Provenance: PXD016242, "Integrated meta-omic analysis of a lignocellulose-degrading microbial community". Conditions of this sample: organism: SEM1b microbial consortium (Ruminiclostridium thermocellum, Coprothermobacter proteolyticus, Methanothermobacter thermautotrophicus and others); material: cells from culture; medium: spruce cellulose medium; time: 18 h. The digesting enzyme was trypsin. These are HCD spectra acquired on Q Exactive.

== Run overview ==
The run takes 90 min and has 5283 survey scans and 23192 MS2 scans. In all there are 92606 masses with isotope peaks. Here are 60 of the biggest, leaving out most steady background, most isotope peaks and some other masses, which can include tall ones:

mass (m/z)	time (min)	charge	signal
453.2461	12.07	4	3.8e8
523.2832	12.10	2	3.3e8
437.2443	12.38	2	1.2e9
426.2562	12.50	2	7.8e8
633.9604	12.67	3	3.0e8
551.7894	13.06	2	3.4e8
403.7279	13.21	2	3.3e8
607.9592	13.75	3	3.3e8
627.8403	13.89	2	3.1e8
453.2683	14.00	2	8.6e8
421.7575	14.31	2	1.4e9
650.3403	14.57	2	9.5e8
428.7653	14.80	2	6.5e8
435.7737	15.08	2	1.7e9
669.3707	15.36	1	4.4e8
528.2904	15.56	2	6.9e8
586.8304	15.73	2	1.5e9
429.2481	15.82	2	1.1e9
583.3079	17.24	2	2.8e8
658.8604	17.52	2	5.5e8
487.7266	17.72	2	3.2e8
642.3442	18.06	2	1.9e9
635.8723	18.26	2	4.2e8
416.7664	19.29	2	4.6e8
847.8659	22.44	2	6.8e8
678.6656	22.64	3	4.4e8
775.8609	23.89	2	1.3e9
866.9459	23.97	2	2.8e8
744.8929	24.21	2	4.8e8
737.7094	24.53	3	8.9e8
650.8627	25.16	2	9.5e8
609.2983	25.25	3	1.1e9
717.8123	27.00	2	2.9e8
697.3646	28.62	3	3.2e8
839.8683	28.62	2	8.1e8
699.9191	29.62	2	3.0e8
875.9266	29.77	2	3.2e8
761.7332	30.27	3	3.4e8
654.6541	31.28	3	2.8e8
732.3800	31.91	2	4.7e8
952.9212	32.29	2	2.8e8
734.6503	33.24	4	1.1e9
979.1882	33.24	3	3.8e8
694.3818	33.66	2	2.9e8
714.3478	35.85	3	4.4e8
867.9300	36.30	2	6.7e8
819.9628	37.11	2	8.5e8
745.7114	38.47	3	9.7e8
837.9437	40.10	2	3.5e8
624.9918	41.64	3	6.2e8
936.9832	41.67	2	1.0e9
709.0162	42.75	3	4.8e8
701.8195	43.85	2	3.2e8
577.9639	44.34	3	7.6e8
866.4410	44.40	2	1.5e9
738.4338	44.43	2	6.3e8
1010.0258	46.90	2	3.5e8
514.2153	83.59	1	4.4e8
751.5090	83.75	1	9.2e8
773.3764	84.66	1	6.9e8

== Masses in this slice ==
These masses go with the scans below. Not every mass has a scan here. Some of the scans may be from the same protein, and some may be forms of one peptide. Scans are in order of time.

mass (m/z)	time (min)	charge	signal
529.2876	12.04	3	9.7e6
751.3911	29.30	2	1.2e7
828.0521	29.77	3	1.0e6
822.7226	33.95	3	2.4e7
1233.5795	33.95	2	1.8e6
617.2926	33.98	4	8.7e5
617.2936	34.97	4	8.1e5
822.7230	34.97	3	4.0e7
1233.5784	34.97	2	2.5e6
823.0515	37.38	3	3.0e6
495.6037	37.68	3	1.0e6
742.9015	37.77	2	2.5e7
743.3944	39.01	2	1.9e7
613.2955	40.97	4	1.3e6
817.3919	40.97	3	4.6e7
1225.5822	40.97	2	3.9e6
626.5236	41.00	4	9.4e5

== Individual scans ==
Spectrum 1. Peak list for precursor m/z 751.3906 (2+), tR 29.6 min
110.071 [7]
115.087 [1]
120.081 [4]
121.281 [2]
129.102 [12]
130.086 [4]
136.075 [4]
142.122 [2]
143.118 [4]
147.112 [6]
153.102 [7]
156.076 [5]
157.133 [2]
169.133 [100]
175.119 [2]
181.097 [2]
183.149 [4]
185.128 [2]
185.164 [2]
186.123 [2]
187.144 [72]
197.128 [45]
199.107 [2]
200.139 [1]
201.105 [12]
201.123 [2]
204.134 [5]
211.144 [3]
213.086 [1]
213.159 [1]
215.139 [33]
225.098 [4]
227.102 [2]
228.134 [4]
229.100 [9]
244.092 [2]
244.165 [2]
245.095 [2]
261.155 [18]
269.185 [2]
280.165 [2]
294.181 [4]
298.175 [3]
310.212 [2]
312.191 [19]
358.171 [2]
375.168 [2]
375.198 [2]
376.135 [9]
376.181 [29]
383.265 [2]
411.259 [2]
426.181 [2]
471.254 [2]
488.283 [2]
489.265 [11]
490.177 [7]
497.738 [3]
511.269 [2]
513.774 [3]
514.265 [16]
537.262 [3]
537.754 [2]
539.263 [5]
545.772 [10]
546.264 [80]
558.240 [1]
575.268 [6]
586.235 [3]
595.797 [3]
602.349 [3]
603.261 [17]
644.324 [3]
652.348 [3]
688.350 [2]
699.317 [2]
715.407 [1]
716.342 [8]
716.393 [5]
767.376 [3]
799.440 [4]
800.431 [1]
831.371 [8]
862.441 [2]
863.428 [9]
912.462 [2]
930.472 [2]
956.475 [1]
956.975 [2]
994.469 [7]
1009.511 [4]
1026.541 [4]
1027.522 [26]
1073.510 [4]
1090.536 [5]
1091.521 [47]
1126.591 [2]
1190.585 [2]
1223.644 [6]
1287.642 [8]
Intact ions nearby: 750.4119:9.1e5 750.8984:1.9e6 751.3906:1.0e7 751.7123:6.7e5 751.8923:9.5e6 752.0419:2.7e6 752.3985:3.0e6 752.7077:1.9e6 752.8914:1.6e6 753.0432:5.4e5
Peak identities: y1-18 = 129.10 | y1-17 = 130.09 | y1 = 147.11 | int LP-28 = 183.15 | y2-18 = 186.12 | a2 = 187.14 | b2-18 = 197.13 | int NI-28 = 200.14 | int PM-28 = 201.11 | y2 = 204.13 | int LP = 211.14 | b2 = 215.14 | int NI = 228.13 | int PM = 229.10 | y3 = 261.16 | b3-18 = 294.18 | int LPV = 310.21 | b3 = 312.19 | y4-18 = 358.17 | int M(ox)NI = 375.17 | int PMM(ox) = 376.14 | y4 = 376.18 | a4 = 383.27 | b4 = 411.26 | y5 = 489.27 | int PMM(ox)N = 490.18 | y9(2+) = 497.74 | y10-64(2+) = 514.27 | y10-17(2+) = 537.75 | y10(2+) = 546.26 | y11(2+) = 595.80 | y6 = 602.35 | int PMM(ox)NI = 603.26 | y12(2+) = 644.32 | int PMM(ox)NII = 716.34 | y7 = 716.39 | y8 = 863.43 | y9-64 = 930.47 | y9 = 994.47 | y10-64 = 1027.52 | y10 = 1091.52 | b10 = 1126.59 | y11 = 1190.59 | y12-64 = 1223.64 | y12 = 1287.64
Rank 1: TLPVPMM(ox)NIIN(deam)GGK [fairly confident]

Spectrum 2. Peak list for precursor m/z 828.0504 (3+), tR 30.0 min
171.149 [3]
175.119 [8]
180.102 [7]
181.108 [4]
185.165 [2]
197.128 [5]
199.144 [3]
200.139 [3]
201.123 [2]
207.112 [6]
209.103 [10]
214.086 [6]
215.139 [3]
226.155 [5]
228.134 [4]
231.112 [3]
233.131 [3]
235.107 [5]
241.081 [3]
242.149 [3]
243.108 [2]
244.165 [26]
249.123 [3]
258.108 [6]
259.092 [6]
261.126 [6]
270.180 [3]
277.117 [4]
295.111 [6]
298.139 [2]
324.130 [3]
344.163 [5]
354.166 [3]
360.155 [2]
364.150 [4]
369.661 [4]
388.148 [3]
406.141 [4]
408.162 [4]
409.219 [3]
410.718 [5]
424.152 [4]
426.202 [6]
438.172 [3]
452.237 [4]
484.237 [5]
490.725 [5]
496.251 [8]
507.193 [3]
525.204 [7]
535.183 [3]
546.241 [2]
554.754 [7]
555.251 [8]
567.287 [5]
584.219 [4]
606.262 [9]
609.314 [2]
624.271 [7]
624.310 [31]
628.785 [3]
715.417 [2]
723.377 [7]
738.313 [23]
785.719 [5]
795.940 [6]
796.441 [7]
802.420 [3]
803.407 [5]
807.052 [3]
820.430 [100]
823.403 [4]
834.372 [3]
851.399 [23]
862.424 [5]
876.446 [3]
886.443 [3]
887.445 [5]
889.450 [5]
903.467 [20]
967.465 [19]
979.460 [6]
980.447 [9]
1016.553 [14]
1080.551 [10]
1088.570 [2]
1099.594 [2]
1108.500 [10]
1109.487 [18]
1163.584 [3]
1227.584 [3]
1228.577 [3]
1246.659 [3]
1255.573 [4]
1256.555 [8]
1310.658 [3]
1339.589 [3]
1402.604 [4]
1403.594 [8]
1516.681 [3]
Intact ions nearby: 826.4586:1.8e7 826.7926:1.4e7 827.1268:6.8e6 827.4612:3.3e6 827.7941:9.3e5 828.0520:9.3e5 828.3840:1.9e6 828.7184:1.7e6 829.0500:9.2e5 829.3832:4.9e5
Peak identities: y1 = 175.12 | a2 = 181.11 | int PV = 197.13 | int NI-28 = 200.14 | int SF-28 = 207.11 | b2 = 209.10 | int NI = 228.13 | int M(ox)I-28 = 233.13 | int SF = 235.11 | int IQ = 242.15 | int EF-28 = 249.12 | int QE = 258.11 | int M(ox)I = 261.13 | int EF = 277.12 | int FM(ox) = 295.11 | b3 = 324.13 | int M(ox)PV = 344.16 | b7(2+) = 369.66 | int ADNS = 388.15 | int EFM(ox)-18 = 406.14 | int M(ox)IM(ox) = 408.16 | y3 = 409.22 | y8(2+) = 410.72 | int EFM(ox) = 424.15 | b8(2+) = 426.20 | b4 = 438.17 | y9-64(2+) = 452.24 | y9(2+) = 484.24 | y4 = 496.25 | b5-18 = 507.19 | b5 = 525.20 | b10-17(2+) = 546.24 | b10(2+) = 554.75 | b10(2+) M+1 = 555.25 | y5 = 567.29 | b6-18 = 606.26 | b6 = 624.27 | y6 = 624.31 | y7 = 723.38 | b7 = 738.31 | y8-18 = 802.42 | y8-17 = 803.41 | y8 = 820.43 | a8 = 823.40 | b8-17 = 834.37 | b8 = 851.40 | y9-64 = 903.47 | y9 = 967.47 | b9 = 979.46 | y10-64 = 1016.55 | y10 = 1080.55 | b10 = 1108.50 | y11-64 = 1163.58 | y11 = 1227.58 | b11 = 1255.57 | y12-64 = 1310.66 | b12 = 1402.60
Rank 1: HADNSVNIQEFM(ox)IM(ox)PVGASSFR [fairly confident]

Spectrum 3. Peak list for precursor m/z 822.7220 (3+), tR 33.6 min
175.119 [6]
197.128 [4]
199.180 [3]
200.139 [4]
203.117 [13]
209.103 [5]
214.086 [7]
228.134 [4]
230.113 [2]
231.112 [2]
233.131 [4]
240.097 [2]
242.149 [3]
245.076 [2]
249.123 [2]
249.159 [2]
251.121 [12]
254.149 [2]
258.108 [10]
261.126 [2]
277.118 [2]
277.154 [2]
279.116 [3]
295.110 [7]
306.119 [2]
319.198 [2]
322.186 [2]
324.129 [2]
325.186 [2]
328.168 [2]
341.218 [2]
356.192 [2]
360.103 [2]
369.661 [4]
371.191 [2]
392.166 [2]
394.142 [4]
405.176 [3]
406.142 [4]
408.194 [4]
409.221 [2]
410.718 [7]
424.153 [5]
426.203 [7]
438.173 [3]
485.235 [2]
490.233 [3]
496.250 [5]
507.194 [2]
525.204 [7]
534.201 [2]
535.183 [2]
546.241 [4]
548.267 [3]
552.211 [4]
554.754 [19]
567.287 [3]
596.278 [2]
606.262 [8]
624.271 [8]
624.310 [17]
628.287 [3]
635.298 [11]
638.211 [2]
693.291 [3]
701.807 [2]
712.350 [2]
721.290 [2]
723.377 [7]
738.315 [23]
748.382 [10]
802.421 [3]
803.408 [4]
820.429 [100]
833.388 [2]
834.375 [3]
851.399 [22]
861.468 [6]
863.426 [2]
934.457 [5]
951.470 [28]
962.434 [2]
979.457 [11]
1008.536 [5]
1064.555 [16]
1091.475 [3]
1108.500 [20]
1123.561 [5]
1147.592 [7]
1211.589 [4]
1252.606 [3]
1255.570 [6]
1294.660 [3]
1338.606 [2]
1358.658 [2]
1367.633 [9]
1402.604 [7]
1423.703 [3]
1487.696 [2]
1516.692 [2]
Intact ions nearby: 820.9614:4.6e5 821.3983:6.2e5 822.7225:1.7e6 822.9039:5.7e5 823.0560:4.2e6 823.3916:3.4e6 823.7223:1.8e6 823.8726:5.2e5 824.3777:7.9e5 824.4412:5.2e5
Compared with scan 2, the neutral mass is about 15.99 Da lighter. The peaks in common include that scan's y1, y3, y4, y5, y6, y7, y8 and y8(2+). Moved by the same mass: that scan's y9 to 951.47, y10 to 1064.56, y11 to 1211.59.
Peak identities: y1 = 175.12 | int PV = 197.13 | int NI-28 = 200.14 | b2 = 209.10 | int NI = 228.13 | int QE-28 = 230.11 | int M(ox)I-28 = 233.13 | int QE-18 = 240.10 | int IQ = 242.15 | int EF-28 = 249.12 | int PVG = 254.15 | int QE = 258.11 | int M(ox)I = 261.13 | int EF = 277.12 | int FM(ox) = 295.11 | b3-18 = 306.12 | y2 = 322.19 | b3 = 324.13 | int PVGA = 325.19 | int MPV = 328.17 | int NIQ = 356.19 | b7(2+) = 369.66 | int IQE = 371.19 | int M(ox)IM = 392.17 | int QEF = 405.18 | int EFM(ox)-18 = 406.14 | int FM(ox)I = 408.19 | y3 = 409.22 | y8(2+) = 410.72 | int EFM(ox) = 424.15 | b8(2+) = 426.20 | b4 = 438.17 | int NIQE = 485.24 | b9(2+) = 490.23 | y4 = 496.25 | b5-18 = 507.19 | b5 = 525.20 | b10-17(2+) = 546.24 | int QEFM(ox) = 552.21 | b10(2+) = 554.75 | y5 = 567.29 | a6 = 596.28 | b6-18 = 606.26 | b6 = 624.27 | y6 = 624.31 | b11(2+) = 628.29 | b12-17(2+) = 693.29 | b12(2+) = 701.81 | b7-17 = 721.29 | y7 = 723.38 | b7 = 738.32 | y8-18 = 802.42 | y8-17 = 803.41 | y8 = 820.43 | b8-18 = 833.39 | b8-17 = 834.38 | b8 = 851.40 | y9 = 951.47 | b9-17 = 962.43 | b9 = 979.46 | y10 = 1064.56 | b10-17 = 1091.48 | b10 = 1108.50 | y11-64 = 1147.59 | y11 = 1211.59 | b11 = 1255.57 | y12-64 = 1294.66 | b12-64 = 1338.61 | y12 = 1358.66 | b12 = 1402.60 | y13-64 = 1423.70 | y13 = 1487.70
Rank 1: HADNSVNIQEFM(ox)IMPVGASSFR [confident]

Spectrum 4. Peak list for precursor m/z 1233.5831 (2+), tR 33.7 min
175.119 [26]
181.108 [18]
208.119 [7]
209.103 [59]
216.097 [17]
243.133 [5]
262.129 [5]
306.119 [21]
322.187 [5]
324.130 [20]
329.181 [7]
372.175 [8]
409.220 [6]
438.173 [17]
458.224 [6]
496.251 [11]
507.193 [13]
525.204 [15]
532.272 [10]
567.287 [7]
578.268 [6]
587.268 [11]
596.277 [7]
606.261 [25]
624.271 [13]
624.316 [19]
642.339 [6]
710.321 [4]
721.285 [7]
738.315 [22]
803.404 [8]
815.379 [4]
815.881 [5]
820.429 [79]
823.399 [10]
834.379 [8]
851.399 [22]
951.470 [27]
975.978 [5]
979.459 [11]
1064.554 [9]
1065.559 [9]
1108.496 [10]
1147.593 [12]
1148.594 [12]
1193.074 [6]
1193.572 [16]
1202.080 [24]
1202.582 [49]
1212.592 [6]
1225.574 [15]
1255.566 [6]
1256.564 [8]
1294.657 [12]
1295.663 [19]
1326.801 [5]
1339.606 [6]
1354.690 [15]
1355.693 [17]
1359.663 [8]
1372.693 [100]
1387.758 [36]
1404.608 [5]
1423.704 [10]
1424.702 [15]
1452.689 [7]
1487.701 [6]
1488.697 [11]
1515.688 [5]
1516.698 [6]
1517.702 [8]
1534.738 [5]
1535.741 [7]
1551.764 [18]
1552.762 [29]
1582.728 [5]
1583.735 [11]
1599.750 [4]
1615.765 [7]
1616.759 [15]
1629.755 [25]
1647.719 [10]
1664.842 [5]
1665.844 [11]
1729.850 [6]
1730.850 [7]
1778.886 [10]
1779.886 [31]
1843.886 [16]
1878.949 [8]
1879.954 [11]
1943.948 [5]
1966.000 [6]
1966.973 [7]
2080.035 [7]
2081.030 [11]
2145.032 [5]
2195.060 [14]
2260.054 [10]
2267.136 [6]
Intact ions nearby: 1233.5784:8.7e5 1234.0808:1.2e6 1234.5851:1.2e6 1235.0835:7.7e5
Same neutral mass as scan 3, at another charge and at about the same time. The peaks in common include scan 3's y2, y3, y4, y5, y8, y9, y10 and y13.
Peak identities: y1 = 175.12 | a2 = 181.11 | b2 = 209.10 | int GAS = 216.10 | b3-18 = 306.12 | y2 = 322.19 | b3 = 324.13 | y3 = 409.22 | b4 = 438.17 | y4 = 496.25 | b5-18 = 507.19 | b5 = 525.20 | y5 = 567.29 | a6 = 596.28 | b6-18 = 606.26 | b6 = 624.27 | a7 = 710.32 | b7-17 = 721.29 | b7 = 738.32 | y8-17 = 803.40 | y8 = 820.43 | a8 = 823.40 | b8-17 = 834.38 | b8 = 851.40 | y9 = 951.47 | b9 = 979.46 | y10 = 1064.55 | y10 M+1 = 1065.56 | b10 = 1108.50 | y11-64 = 1147.59 | y11-64 M+1 = 1148.59 | y11-18 = 1193.57 | b11 = 1255.57 | b11 M+1 = 1256.56 | y12-64 = 1294.66 | y12-64 M+1 = 1295.66 | y13-64 = 1423.70 | y13-64 M+1 = 1424.70 | y13 = 1487.70 | b13 = 1515.69 | b13 M+1 = 1516.70 | b13 M+2 = 1517.70 | y14-64 = 1551.76 | y14-64 M+1 = 1552.76 | b14-64 = 1582.73 | y14 = 1615.77 | y15-64 = 1664.84 | y16-64 = 1778.89
Rank 1: HADNSVNIQEFM(ox)IMPVGASSFR [confident]

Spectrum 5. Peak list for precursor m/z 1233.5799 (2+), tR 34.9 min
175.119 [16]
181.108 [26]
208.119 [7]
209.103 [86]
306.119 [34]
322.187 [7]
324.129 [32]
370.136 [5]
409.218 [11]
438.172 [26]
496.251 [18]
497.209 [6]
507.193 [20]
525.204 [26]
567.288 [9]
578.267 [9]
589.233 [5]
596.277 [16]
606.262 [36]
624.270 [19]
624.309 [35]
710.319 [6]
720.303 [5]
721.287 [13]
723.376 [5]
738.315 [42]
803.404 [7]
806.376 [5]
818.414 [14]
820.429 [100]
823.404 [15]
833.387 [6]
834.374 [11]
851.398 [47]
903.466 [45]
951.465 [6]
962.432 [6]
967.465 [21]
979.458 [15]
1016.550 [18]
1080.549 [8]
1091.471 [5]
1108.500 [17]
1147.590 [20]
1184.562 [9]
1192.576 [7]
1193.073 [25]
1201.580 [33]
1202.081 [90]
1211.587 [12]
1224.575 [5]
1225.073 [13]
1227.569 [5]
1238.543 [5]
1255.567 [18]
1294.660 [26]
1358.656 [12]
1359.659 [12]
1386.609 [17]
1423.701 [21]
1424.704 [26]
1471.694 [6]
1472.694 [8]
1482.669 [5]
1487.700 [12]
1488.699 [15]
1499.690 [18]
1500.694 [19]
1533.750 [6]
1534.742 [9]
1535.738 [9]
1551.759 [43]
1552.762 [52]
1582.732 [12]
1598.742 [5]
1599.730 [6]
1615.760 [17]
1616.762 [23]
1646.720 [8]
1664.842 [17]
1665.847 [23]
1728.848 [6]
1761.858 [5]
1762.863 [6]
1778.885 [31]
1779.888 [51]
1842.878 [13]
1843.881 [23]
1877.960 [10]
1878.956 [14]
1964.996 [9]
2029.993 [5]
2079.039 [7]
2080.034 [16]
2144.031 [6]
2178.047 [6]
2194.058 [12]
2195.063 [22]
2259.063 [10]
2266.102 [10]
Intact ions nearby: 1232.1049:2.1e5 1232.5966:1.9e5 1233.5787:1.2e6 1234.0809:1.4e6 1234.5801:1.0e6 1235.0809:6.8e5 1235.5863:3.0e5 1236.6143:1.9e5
The same neutral mass as scan 3, at another charge. A modification may sit on another residue here, which would move the fragments between the two sites. The peaks in common include scan 3's y4, y5, y6, y7, y8, y11, y12 and y13.
Peak identities: y1 = 175.12 | a2 = 181.11 | b2 = 209.10 | b3-18 = 306.12 | y2 = 322.19 | b3 = 324.13 | y3 = 409.22 | b4 = 438.17 | y4 = 496.25 | a5 = 497.21 | b5-18 = 507.19 | b5 = 525.20 | y5 = 567.29 | a6 = 596.28 | b6-18 = 606.26 | b6 = 624.27 | y6 = 624.31 | a7 = 710.32 | b7-18 = 720.30 | b7-17 = 721.29 | y7 = 723.38 | b7 = 738.32 | y8-17 = 803.40 | y8 = 820.43 | a8 = 823.40 | b8-18 = 833.39 | b8-17 = 834.37 | b8 = 851.40 | y9-64 = 903.47 | a9 = 951.47 | b9-17 = 962.43 | y9 = 967.47 | b9 = 979.46 | y10-64 = 1016.55 | y10 = 1080.55 | b10-17 = 1091.47 | b10 = 1108.50 | y11-64 = 1147.59 | parent-64(2+) = 1201.58 | parent-64(2+) M+1 = 1202.08 | y11 = 1211.59 | parent-18(2+) = 1224.58 | parent-17(2+) = 1225.07 | a11 = 1227.57 | b11-17 = 1238.54 | b11 = 1255.57 | y12-64 = 1294.66 | y12 = 1358.66 | y12 M+1 = 1359.66 | b12 = 1386.61 | y13-64 = 1423.70 | y13-64 M+1 = 1424.70 | a13 = 1471.69 | a13 M+1 = 1472.69 | b13-17 = 1482.67 | y13 = 1487.70 | y13 M+1 = 1488.70 | b13 = 1499.69 | b13 M+1 = 1500.69 | y14-64 = 1551.76 | y14-64 M+1 = 1552.76 | b14-64 = 1582.73 | y14-17 = 1598.74 | y14 = 1615.76 | y14 M+1 = 1616.76 | b14 = 1646.72 | y15-64 = 1664.84 | y15-64 M+1 = 1665.85 | y15 = 1728.85 | y16-64 = 1778.89 | y16-64 M+1 = 1779.89 | y17-64 = 1877.96 | y17-64 M+1 = 1878.96 | y18-64 = 1965.00 | y19-64 = 2079.04 | y19-64 M+1 = 2080.03 | y20-64 = 2194.06 | y20-64 M+1 = 2195.06
Rank 1: HADNSVNIQEFMIM(ox)PVGASSFR [confident]

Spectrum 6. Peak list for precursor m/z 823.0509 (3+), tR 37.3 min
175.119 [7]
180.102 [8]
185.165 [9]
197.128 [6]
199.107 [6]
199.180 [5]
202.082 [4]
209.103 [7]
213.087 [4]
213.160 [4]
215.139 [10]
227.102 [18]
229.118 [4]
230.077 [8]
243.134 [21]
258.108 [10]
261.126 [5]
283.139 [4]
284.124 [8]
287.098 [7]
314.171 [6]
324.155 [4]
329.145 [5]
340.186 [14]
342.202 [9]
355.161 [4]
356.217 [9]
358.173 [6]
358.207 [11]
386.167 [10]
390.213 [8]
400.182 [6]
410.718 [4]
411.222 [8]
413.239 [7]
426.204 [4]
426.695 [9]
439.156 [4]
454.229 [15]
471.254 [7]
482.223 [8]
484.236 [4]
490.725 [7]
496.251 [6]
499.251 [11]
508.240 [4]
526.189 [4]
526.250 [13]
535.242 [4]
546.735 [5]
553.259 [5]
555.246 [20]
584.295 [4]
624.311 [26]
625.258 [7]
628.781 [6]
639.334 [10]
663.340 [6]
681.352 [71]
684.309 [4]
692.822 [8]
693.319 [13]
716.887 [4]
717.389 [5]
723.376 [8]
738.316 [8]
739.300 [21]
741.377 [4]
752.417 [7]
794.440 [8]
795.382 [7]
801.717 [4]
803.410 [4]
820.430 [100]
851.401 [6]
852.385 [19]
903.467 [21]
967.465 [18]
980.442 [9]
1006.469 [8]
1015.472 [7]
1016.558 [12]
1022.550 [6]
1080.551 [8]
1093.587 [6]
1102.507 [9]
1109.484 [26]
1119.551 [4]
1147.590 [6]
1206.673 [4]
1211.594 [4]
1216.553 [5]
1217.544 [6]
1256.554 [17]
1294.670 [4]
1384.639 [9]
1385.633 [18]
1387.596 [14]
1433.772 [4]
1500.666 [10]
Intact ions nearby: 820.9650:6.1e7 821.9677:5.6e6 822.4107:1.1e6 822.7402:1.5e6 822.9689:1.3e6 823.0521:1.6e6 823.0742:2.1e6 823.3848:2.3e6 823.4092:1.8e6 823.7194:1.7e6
Relative to scan 4, this peptide measures about 0.98 Da heavier. Recurring here: that scan's b2, y1, y4 and y8. Moved by the same mass: scan 4's b4 to 439.16, b5 to 526.19, b6 to 625.26, b7 to 739.30, b8 to 852.39.
Peak identities: y1 = 175.12 | b2 = 209.10 | y8(2+) = 410.72 | b8(2+) = 426.70 | b4 = 439.16 | y9(2+) = 484.24 | b9(2+) = 490.73 | y4 = 496.25 | int PVGASS = 499.25 | b5 = 526.19 | b10-17(2+) = 546.74 | b10(2+) = 555.25 | y6 = 624.31 | b6 = 625.26 | b11(2+) = 628.78 | y7 = 723.38 | b7 = 739.30 | parent-64(3+) = 801.72 | y8-17 = 803.41 | y8 = 820.43 | b8 = 852.39 | y9-64 = 903.47 | y9 = 967.47 | b9 = 980.44 | y10-64 = 1016.56 | y10 = 1080.55 | b10 = 1109.48 | y11-64 = 1147.59 | y11 = 1211.59 | b11 = 1256.55 | b12 = 1387.60 | b13 = 1500.67
Rank 1: HADN(deam)SVNIQEFMIM(ox)PVGASSFR [fairly confident]

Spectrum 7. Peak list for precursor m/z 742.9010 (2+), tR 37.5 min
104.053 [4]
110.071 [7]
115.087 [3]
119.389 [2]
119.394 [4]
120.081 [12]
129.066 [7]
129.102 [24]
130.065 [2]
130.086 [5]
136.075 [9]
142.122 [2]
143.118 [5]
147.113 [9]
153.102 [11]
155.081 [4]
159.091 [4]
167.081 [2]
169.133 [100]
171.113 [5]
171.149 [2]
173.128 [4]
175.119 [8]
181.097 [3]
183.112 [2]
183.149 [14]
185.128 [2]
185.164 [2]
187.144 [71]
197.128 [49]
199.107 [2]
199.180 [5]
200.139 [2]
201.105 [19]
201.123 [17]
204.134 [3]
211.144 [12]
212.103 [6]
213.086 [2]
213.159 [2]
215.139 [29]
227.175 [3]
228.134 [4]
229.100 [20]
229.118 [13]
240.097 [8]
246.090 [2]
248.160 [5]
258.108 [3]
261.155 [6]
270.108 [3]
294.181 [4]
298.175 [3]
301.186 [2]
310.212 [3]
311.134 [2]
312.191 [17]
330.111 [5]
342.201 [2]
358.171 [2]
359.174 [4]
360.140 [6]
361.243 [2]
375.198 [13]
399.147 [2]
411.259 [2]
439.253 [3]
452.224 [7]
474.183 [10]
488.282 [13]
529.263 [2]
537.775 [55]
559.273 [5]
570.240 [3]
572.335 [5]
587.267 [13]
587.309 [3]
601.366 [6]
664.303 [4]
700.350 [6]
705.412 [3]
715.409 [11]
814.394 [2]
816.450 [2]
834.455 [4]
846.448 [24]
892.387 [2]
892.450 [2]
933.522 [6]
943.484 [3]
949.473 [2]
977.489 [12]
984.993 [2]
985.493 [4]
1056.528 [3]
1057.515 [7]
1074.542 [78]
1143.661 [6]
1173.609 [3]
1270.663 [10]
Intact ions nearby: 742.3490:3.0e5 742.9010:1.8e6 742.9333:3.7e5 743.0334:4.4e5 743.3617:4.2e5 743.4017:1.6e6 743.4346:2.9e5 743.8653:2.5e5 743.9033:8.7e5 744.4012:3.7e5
Against scan 1, this peptide measures about 16.98 Da lighter. Shared peaks include that scan's b2, b3, b4, y1, y2 and y3. Shifted by that mass, divided by the ion's charge: scan 1's y8 to 846.45, y9 to 977.49, y10 to 1074.54, y10(2+) to 537.78, y11 to 1173.61.
Peak identities: imm. M = 104.05 | y1-18 = 129.10 | y1-17 = 130.09 | y1 = 147.11 | int LP-28 = 183.15 | a2 = 187.14 | b2-18 = 197.13 | int II-28 = 199.18 | int NI-28 = 200.14 | int PM-28 = 201.11 | y2 = 204.13 | int LP = 211.14 | b2 = 215.14 | int II = 227.18 | int NI = 228.13 | int PM = 229.10 | int MN = 246.09 | y3 = 261.16 | b3-18 = 294.18 | int LPV = 310.21 | b3 = 312.19 | y4-17 = 358.17 | int MNI = 359.17 | int PMM = 360.14 | y4 = 375.20 | b4 = 411.26 | int PMMN = 474.18 | y5 = 488.28 | y10-17(2+) = 529.26 | y10(2+) = 537.78 | int PMMNI = 587.27 | y11(2+) = 587.31 | y6 = 601.37 | int PMMNII = 700.35 | y7 = 715.41 | y8 = 846.45 | y9 = 977.49 | y10-17 = 1057.52 | y10 = 1074.54 | y11 = 1173.61 | y12 = 1270.66
Rank 1: TLPVPMMNIINGGK [confident]

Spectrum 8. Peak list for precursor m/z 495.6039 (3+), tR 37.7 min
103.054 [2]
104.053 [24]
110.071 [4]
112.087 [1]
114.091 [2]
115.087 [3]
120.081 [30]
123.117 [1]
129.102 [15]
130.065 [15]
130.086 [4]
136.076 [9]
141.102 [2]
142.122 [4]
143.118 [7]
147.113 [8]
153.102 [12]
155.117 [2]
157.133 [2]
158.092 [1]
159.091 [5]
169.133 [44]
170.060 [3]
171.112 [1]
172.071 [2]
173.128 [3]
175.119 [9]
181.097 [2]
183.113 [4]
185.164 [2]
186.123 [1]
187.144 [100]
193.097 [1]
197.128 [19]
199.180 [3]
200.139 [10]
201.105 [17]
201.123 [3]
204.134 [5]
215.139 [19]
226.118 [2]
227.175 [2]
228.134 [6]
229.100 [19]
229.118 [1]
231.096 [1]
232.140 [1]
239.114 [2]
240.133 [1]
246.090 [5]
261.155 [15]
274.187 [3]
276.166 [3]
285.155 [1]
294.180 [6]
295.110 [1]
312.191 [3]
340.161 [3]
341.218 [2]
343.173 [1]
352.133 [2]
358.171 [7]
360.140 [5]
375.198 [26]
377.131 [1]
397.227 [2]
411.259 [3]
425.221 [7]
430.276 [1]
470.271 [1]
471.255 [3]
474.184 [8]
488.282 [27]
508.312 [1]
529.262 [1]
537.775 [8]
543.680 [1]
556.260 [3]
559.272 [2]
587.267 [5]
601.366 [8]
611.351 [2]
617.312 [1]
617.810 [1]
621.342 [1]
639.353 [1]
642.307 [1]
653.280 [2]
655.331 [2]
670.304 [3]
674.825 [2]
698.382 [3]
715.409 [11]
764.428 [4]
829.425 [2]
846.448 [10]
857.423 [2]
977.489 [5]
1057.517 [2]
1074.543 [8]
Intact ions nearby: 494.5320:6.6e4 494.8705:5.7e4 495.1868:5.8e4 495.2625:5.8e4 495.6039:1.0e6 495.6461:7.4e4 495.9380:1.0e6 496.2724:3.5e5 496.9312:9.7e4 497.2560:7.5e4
Same neutral mass as scan 7, at another charge and at about the same time. The peaks in common include that scan's y4, y5, y6, y7, y8, y9, y10 and y10(2+).
Peak identities: imm. M = 104.05 | y1-18 = 129.10 | y1-17 = 130.09 | y1 = 147.11 | int NG = 172.07 | y2-18 = 186.12 | a2 = 187.14 | b2-18 = 197.13 | int II-28 = 199.18 | int NI-28 = 200.14 | int PM-28 = 201.11 | y2 = 204.13 | b2 = 215.14 | int II = 227.18 | int NI = 228.13 | int PM = 229.10 | int MN = 246.09 | y3 = 261.16 | int ING = 285.16 | b3-18 = 294.18 | b3 = 312.19 | int NII = 341.22 | y4-17 = 358.17 | int PMM = 360.14 | y4 = 375.20 | int MMN = 377.13 | b4 = 411.26 | int PVPM = 425.22 | y5-17 = 471.26 | int PMMN = 474.18 | y5 = 488.28 | b5 = 508.31 | y10-17(2+) = 529.26 | y10(2+) = 537.78 | int PVPMM = 556.26 | int PMMNI = 587.27 | y6 = 601.37 | b6-18 = 621.34 | b6 = 639.35 | int PVPMMN = 670.30 | y7-17 = 698.38 | y7 = 715.41 | y8-17 = 829.43 | y8 = 846.45 | y9 = 977.49 | y10-17 = 1057.52 | y10 = 1074.54
Rank 1: TLPVPMMNIINGGK [confident]

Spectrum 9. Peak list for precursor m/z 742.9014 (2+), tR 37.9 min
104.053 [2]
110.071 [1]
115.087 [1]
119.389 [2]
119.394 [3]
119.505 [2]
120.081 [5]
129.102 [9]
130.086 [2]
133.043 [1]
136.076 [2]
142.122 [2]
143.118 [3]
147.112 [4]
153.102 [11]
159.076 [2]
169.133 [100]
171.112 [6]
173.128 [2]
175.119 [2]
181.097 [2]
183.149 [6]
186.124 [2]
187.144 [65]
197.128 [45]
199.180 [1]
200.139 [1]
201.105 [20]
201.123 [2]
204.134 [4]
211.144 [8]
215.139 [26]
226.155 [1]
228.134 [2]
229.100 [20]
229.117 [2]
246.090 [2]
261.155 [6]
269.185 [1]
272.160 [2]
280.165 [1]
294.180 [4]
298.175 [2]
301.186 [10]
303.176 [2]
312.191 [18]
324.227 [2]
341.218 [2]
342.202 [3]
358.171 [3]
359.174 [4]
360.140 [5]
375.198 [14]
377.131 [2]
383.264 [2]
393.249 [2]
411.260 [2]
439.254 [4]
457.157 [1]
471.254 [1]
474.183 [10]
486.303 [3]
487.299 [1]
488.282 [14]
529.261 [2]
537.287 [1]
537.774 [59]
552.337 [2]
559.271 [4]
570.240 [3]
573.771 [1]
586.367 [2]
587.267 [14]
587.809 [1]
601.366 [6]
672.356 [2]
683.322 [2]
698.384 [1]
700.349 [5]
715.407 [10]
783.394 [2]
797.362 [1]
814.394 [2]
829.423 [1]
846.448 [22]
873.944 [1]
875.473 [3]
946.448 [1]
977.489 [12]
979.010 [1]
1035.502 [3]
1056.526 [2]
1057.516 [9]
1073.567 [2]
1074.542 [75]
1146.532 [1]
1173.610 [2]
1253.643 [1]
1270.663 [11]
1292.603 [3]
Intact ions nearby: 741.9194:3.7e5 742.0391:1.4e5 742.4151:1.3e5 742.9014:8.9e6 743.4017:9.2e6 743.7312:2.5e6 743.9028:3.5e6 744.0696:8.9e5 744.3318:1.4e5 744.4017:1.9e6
Same precursor as scan 7 and at about the same time. Recurring here: scan 7's y6, y7, y8, y9, y10, y10(2+), y11 and y12.
Peak identities: imm. M = 104.05 | y1-18 = 129.10 | y1-17 = 130.09 | y1 = 147.11 | int LP-28 = 183.15 | y2-18 = 186.12 | a2 = 187.14 | b2-18 = 197.13 | int NI-28 = 200.14 | int PM-28 = 201.11 | y2 = 204.13 | int LP = 211.14 | b2 = 215.14 | int NI = 228.13 | int PM = 229.10 | int MN = 246.09 | y3 = 261.16 | b3-18 = 294.18 | b3 = 312.19 | int NII = 341.22 | y4-17 = 358.17 | int MNI = 359.17 | int PMM = 360.14 | y4 = 375.20 | int MMN = 377.13 | a4 = 383.26 | b4-18 = 393.25 | b4 = 411.26 | y5-17 = 471.25 | int PMMN = 474.18 | y5 = 488.28 | y10-17(2+) = 529.26 | y10(2+) = 537.77 | int PMMNI = 587.27 | y6 = 601.37 | y7-17 = 698.38 | int PMMNII = 700.35 | y7 = 715.41 | y8-17 = 829.42 | y8 = 846.45 | y9 = 977.49 | y10-17 = 1057.52 | y10 = 1074.54 | y11 = 1173.61 | y12-17 = 1253.64 | y12 = 1270.66
Rank 1: TLPVPMMNIINGGK [confident]

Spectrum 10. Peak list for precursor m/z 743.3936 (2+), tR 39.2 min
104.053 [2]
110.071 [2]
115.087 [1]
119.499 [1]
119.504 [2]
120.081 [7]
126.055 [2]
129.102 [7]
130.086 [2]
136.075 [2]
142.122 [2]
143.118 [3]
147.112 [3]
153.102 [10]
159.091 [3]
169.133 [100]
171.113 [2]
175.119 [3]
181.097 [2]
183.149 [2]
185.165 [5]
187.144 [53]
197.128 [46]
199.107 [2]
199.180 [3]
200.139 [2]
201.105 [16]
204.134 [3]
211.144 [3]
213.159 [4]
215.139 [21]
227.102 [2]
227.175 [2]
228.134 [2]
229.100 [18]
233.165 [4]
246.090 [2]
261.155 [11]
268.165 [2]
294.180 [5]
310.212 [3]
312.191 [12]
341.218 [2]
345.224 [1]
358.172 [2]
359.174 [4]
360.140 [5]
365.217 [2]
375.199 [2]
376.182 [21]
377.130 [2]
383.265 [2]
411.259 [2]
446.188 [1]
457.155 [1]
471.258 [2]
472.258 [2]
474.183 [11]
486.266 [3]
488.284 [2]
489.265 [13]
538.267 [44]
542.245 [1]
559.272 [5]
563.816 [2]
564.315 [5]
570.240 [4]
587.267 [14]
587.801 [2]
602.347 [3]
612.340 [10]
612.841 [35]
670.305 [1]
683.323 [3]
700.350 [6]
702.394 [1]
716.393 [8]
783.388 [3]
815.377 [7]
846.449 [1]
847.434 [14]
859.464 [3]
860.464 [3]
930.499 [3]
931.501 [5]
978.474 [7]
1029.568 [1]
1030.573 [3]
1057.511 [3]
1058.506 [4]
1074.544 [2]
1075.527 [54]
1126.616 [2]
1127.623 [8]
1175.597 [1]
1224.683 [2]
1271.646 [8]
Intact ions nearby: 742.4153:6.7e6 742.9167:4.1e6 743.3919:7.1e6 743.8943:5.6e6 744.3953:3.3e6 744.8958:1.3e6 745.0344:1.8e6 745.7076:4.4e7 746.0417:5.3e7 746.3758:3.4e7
Against scan 8, this peptide measures about 0.98 Da heavier. Recurring here: scan 8's b2, b3, b4, y1, y2 and y3. Moved by the same mass: that scan's y4 to 376.18, y5 to 489.27, y6 to 602.35, y7 to 716.39, y8 to 847.43.
Peak identities: imm. M = 104.05 | y1-18 = 129.10 | y1-17 = 130.09 | y1 = 147.11 | int LP-28 = 183.15 | a2 = 187.14 | b2-18 = 197.13 | int II-28 = 199.18 | int NI-28 = 200.14 | int PM-28 = 201.11 | y2 = 204.13 | int LP = 211.14 | b2 = 215.14 | int II = 227.18 | int NI = 228.13 | int PM = 229.10 | int MN = 246.09 | y3 = 261.16 | b3-18 = 294.18 | int LPV = 310.21 | b3 = 312.19 | int NII = 341.22 | y4-18 = 358.17 | int MNI = 359.17 | int PMM = 360.14 | y4 = 376.18 | int MMN = 377.13 | a4 = 383.27 | b4 = 411.26 | int MNII = 472.26 | int PMMN = 474.18 | y5 = 489.27 | y10(2+) = 538.27 | int PMMNI = 587.27 | y11(2+) = 587.80 | y6 = 602.35 | int PVPMMN = 670.31 | int PMMNII = 700.35 | y7 = 716.39 | y8 = 847.43 | y9 = 978.47 | y10-17 = 1058.51 | y10 = 1075.53 | y12 = 1271.65
Rank 1: TLPVPMMNIIN(deam)GGK [confident]

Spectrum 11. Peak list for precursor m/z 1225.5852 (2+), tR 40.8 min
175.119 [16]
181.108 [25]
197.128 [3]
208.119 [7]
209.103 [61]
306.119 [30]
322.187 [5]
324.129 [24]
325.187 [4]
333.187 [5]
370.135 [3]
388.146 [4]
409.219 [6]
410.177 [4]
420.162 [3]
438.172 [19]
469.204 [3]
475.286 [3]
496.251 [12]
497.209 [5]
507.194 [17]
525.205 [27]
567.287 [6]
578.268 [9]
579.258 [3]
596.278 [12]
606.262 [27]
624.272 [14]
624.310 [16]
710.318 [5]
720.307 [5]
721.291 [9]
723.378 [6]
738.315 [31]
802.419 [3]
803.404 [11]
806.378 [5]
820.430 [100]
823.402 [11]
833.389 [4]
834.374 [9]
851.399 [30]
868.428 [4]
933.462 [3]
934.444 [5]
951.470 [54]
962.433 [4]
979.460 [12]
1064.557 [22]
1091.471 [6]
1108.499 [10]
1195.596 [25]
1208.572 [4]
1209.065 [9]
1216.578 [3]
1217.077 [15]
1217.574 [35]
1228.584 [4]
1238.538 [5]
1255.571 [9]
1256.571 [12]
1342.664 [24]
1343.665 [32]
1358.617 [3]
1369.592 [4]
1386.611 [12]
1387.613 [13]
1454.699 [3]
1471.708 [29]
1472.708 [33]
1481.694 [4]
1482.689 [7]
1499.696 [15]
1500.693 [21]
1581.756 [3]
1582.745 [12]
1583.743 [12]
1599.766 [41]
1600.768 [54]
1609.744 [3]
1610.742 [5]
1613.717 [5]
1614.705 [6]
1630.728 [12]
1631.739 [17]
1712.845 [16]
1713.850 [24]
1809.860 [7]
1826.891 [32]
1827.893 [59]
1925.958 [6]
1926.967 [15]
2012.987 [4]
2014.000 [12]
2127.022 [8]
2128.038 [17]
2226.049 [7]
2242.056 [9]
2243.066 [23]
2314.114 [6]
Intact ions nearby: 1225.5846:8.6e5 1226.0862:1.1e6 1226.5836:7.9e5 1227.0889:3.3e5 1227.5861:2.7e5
Relative to scan 3, this peptide measures about 15.99 Da lighter. Shared peaks include that scan's y3, y4, y5, y6, y7, y8, y9 and y10. Moved by the same mass: that scan's b12 to 1386.61, y11 to 1195.60, y12 to 1342.66, y13 to 1471.71.
Peak identities: y1 = 175.12 | a2 = 181.11 | int PV = 197.13 | b2 = 209.10 | b3-18 = 306.12 | y2 = 322.19 | b3 = 324.13 | int PVGA = 325.19 | int ADNS = 388.15 | y3 = 409.22 | a4 = 410.18 | b4-18 = 420.16 | b4 = 438.17 | y4 = 496.25 | a5 = 497.21 | b5-18 = 507.19 | b5 = 525.21 | y5 = 567.29 | a6 = 596.28 | b6-18 = 606.26 | b6 = 624.27 | y6 = 624.31 | a7 = 710.32 | b7-18 = 720.31 | b7-17 = 721.29 | y7 = 723.38 | b7 = 738.32 | y8-18 = 802.42 | y8-17 = 803.40 | y8 = 820.43 | a8 = 823.40 | b8-18 = 833.39 | b8-17 = 834.37 | b8 = 851.40 | y9-18 = 933.46 | y9-17 = 934.44 | y9 = 951.47 | b9-17 = 962.43 | b9 = 979.46 | y10 = 1064.56 | b10-17 = 1091.47 | b10 = 1108.50 | y11 = 1195.60 | parent-18(2+) = 1216.58 | parent-17(2+) = 1217.08 | parent-17(2+) M+1 = 1217.57 | b11-17 = 1238.54 | b11 = 1255.57 | b11 M+1 = 1256.57 | y12 = 1342.66 | y12 M+1 = 1343.67 | a12 = 1358.62 | b12-17 = 1369.59 | b12 = 1386.61 | b12 M+1 = 1387.61 | y13 = 1471.71 | y13 M+1 = 1472.71 | b13-18 = 1481.69 | b13 = 1499.70 | b13 M+1 = 1500.69 | y14-18 = 1581.76 | y14-17 = 1582.75 | y14-17 M+1 = 1583.74 | y14 = 1599.77 | y14 M+1 = 1600.77 | b14-17 = 1613.72 | b14 = 1630.73 | b14 M+1 = 1631.74 | y15 = 1712.85 | y15 M+1 = 1713.85 | y17 = 1925.96 | y18 = 2012.99 | y19 = 2127.02 | y19 M+1 = 2128.04 | y20 = 2242.06 | y20 M+1 = 2243.07
Rank 1: HADNSVNIQEFMIMPVGASSFR [confident]

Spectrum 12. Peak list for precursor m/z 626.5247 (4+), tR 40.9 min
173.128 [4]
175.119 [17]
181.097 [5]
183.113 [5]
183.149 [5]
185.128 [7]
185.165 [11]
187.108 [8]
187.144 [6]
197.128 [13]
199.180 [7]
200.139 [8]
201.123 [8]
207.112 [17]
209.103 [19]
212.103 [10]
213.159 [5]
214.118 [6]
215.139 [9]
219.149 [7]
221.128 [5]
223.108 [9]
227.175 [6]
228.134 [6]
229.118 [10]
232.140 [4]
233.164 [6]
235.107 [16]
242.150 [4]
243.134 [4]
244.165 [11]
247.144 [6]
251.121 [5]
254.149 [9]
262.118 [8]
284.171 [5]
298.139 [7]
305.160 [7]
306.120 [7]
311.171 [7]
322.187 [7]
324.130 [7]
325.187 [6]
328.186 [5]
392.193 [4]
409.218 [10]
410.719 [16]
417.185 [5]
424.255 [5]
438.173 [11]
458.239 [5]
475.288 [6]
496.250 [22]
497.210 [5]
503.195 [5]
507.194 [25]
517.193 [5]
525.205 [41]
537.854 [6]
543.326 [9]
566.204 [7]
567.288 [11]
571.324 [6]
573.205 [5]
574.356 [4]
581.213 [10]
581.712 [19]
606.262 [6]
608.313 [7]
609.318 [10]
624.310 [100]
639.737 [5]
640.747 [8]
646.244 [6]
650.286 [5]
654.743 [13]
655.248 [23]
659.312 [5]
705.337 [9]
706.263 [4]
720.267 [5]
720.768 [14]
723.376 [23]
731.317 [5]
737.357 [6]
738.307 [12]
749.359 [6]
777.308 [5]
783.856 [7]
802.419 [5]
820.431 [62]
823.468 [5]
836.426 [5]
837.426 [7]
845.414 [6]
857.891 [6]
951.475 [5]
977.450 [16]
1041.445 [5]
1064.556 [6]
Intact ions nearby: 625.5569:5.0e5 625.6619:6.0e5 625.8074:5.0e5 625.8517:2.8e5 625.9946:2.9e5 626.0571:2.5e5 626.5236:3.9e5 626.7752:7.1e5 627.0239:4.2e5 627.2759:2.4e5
Compared with scan 11, this peptide measures about 52.91 Da heavier. The peaks in common include that scan's y3, y4, y5, y6, y7, y8, y9 and y10.
Peak identities: y1 = 175.12 | int SV = 187.11 | int PV = 197.13 | int NI-28 = 200.14 | int SF-28 = 207.11 | b2 = 209.10 | int VN = 214.12 | int NI = 228.13 | int SF = 235.11 | int IQ = 242.15 | int PVG = 254.15 | y2-17 = 305.16 | b3-18 = 306.12 | y2 = 322.19 | b3 = 324.13 | int PVGA = 325.19 | y3-17 = 392.19 | y3 = 409.22 | y8(2+) = 410.72 | b4 = 438.17 | y4 = 496.25 | a5 = 497.21 | b5-18 = 507.19 | b5 = 525.21 | y5 = 567.29 | b10(2+) = 581.21 | b6-18 = 606.26 | y6 = 624.31 | b11(2+) = 654.74 | b12(2+) = 720.27 | y7 = 723.38 | y8-18 = 802.42 | y8 = 820.43 | y9 = 951.48 | y10 = 1064.56
Rank 1: HADNSVNIQEFMIMPVGASSFR with an iron(III) ion in place of three protons (+52.911 Da); the site is not settled [fairly confident]

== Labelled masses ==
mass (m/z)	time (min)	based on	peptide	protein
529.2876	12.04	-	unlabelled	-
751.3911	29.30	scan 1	TLPVPMM(ox)NIIN(deam)GGK	eno
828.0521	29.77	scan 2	HADNSVNIQEFM(ox)IM(ox)PVGASSFR	eno
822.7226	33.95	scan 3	HADNSVNIQEFM(ox)IMPVGASSFR	eno
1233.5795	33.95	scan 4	HADNSVNIQEFM(ox)IMPVGASSFR	eno
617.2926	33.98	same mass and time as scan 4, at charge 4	HADNSVNIQEFM(ox)IMPVGASSFR	eno
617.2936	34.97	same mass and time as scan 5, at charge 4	HADNSVNIQEFMIM(ox)PVGASSFR	eno
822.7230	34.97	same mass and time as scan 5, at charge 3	HADNSVNIQEFMIM(ox)PVGASSFR	eno
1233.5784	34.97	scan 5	HADNSVNIQEFMIM(ox)PVGASSFR	eno
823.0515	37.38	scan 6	HADN(deam)SVNIQEFMIM(ox)PVGASSFR	eno
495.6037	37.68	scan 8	TLPVPMMNIINGGK	eno
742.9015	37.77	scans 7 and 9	TLPVPMMNIINGGK	eno
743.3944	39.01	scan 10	TLPVPMMNIIN(deam)GGK	eno
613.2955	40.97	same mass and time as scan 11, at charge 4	HADNSVNIQEFMIMPVGASSFR	eno
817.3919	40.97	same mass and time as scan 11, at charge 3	HADNSVNIQEFMIMPVGASSFR	eno
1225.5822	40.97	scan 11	HADNSVNIQEFMIMPVGASSFR	eno
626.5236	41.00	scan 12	HADNSVNIQEFMIMPVGASSFR and an iron(III) ion in place of three protons (+52.911 Da), position not fixed by the fragments	eno

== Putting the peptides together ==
- Scans 1, 2, 3, 4, 5, 6, 7, 8, 9, 10, 11 and 12: 2 peptides of Enolase (eno, A3DBQ5, Acetivibrio thermocellus). These scans cover residues 144-179 of its 433 residues.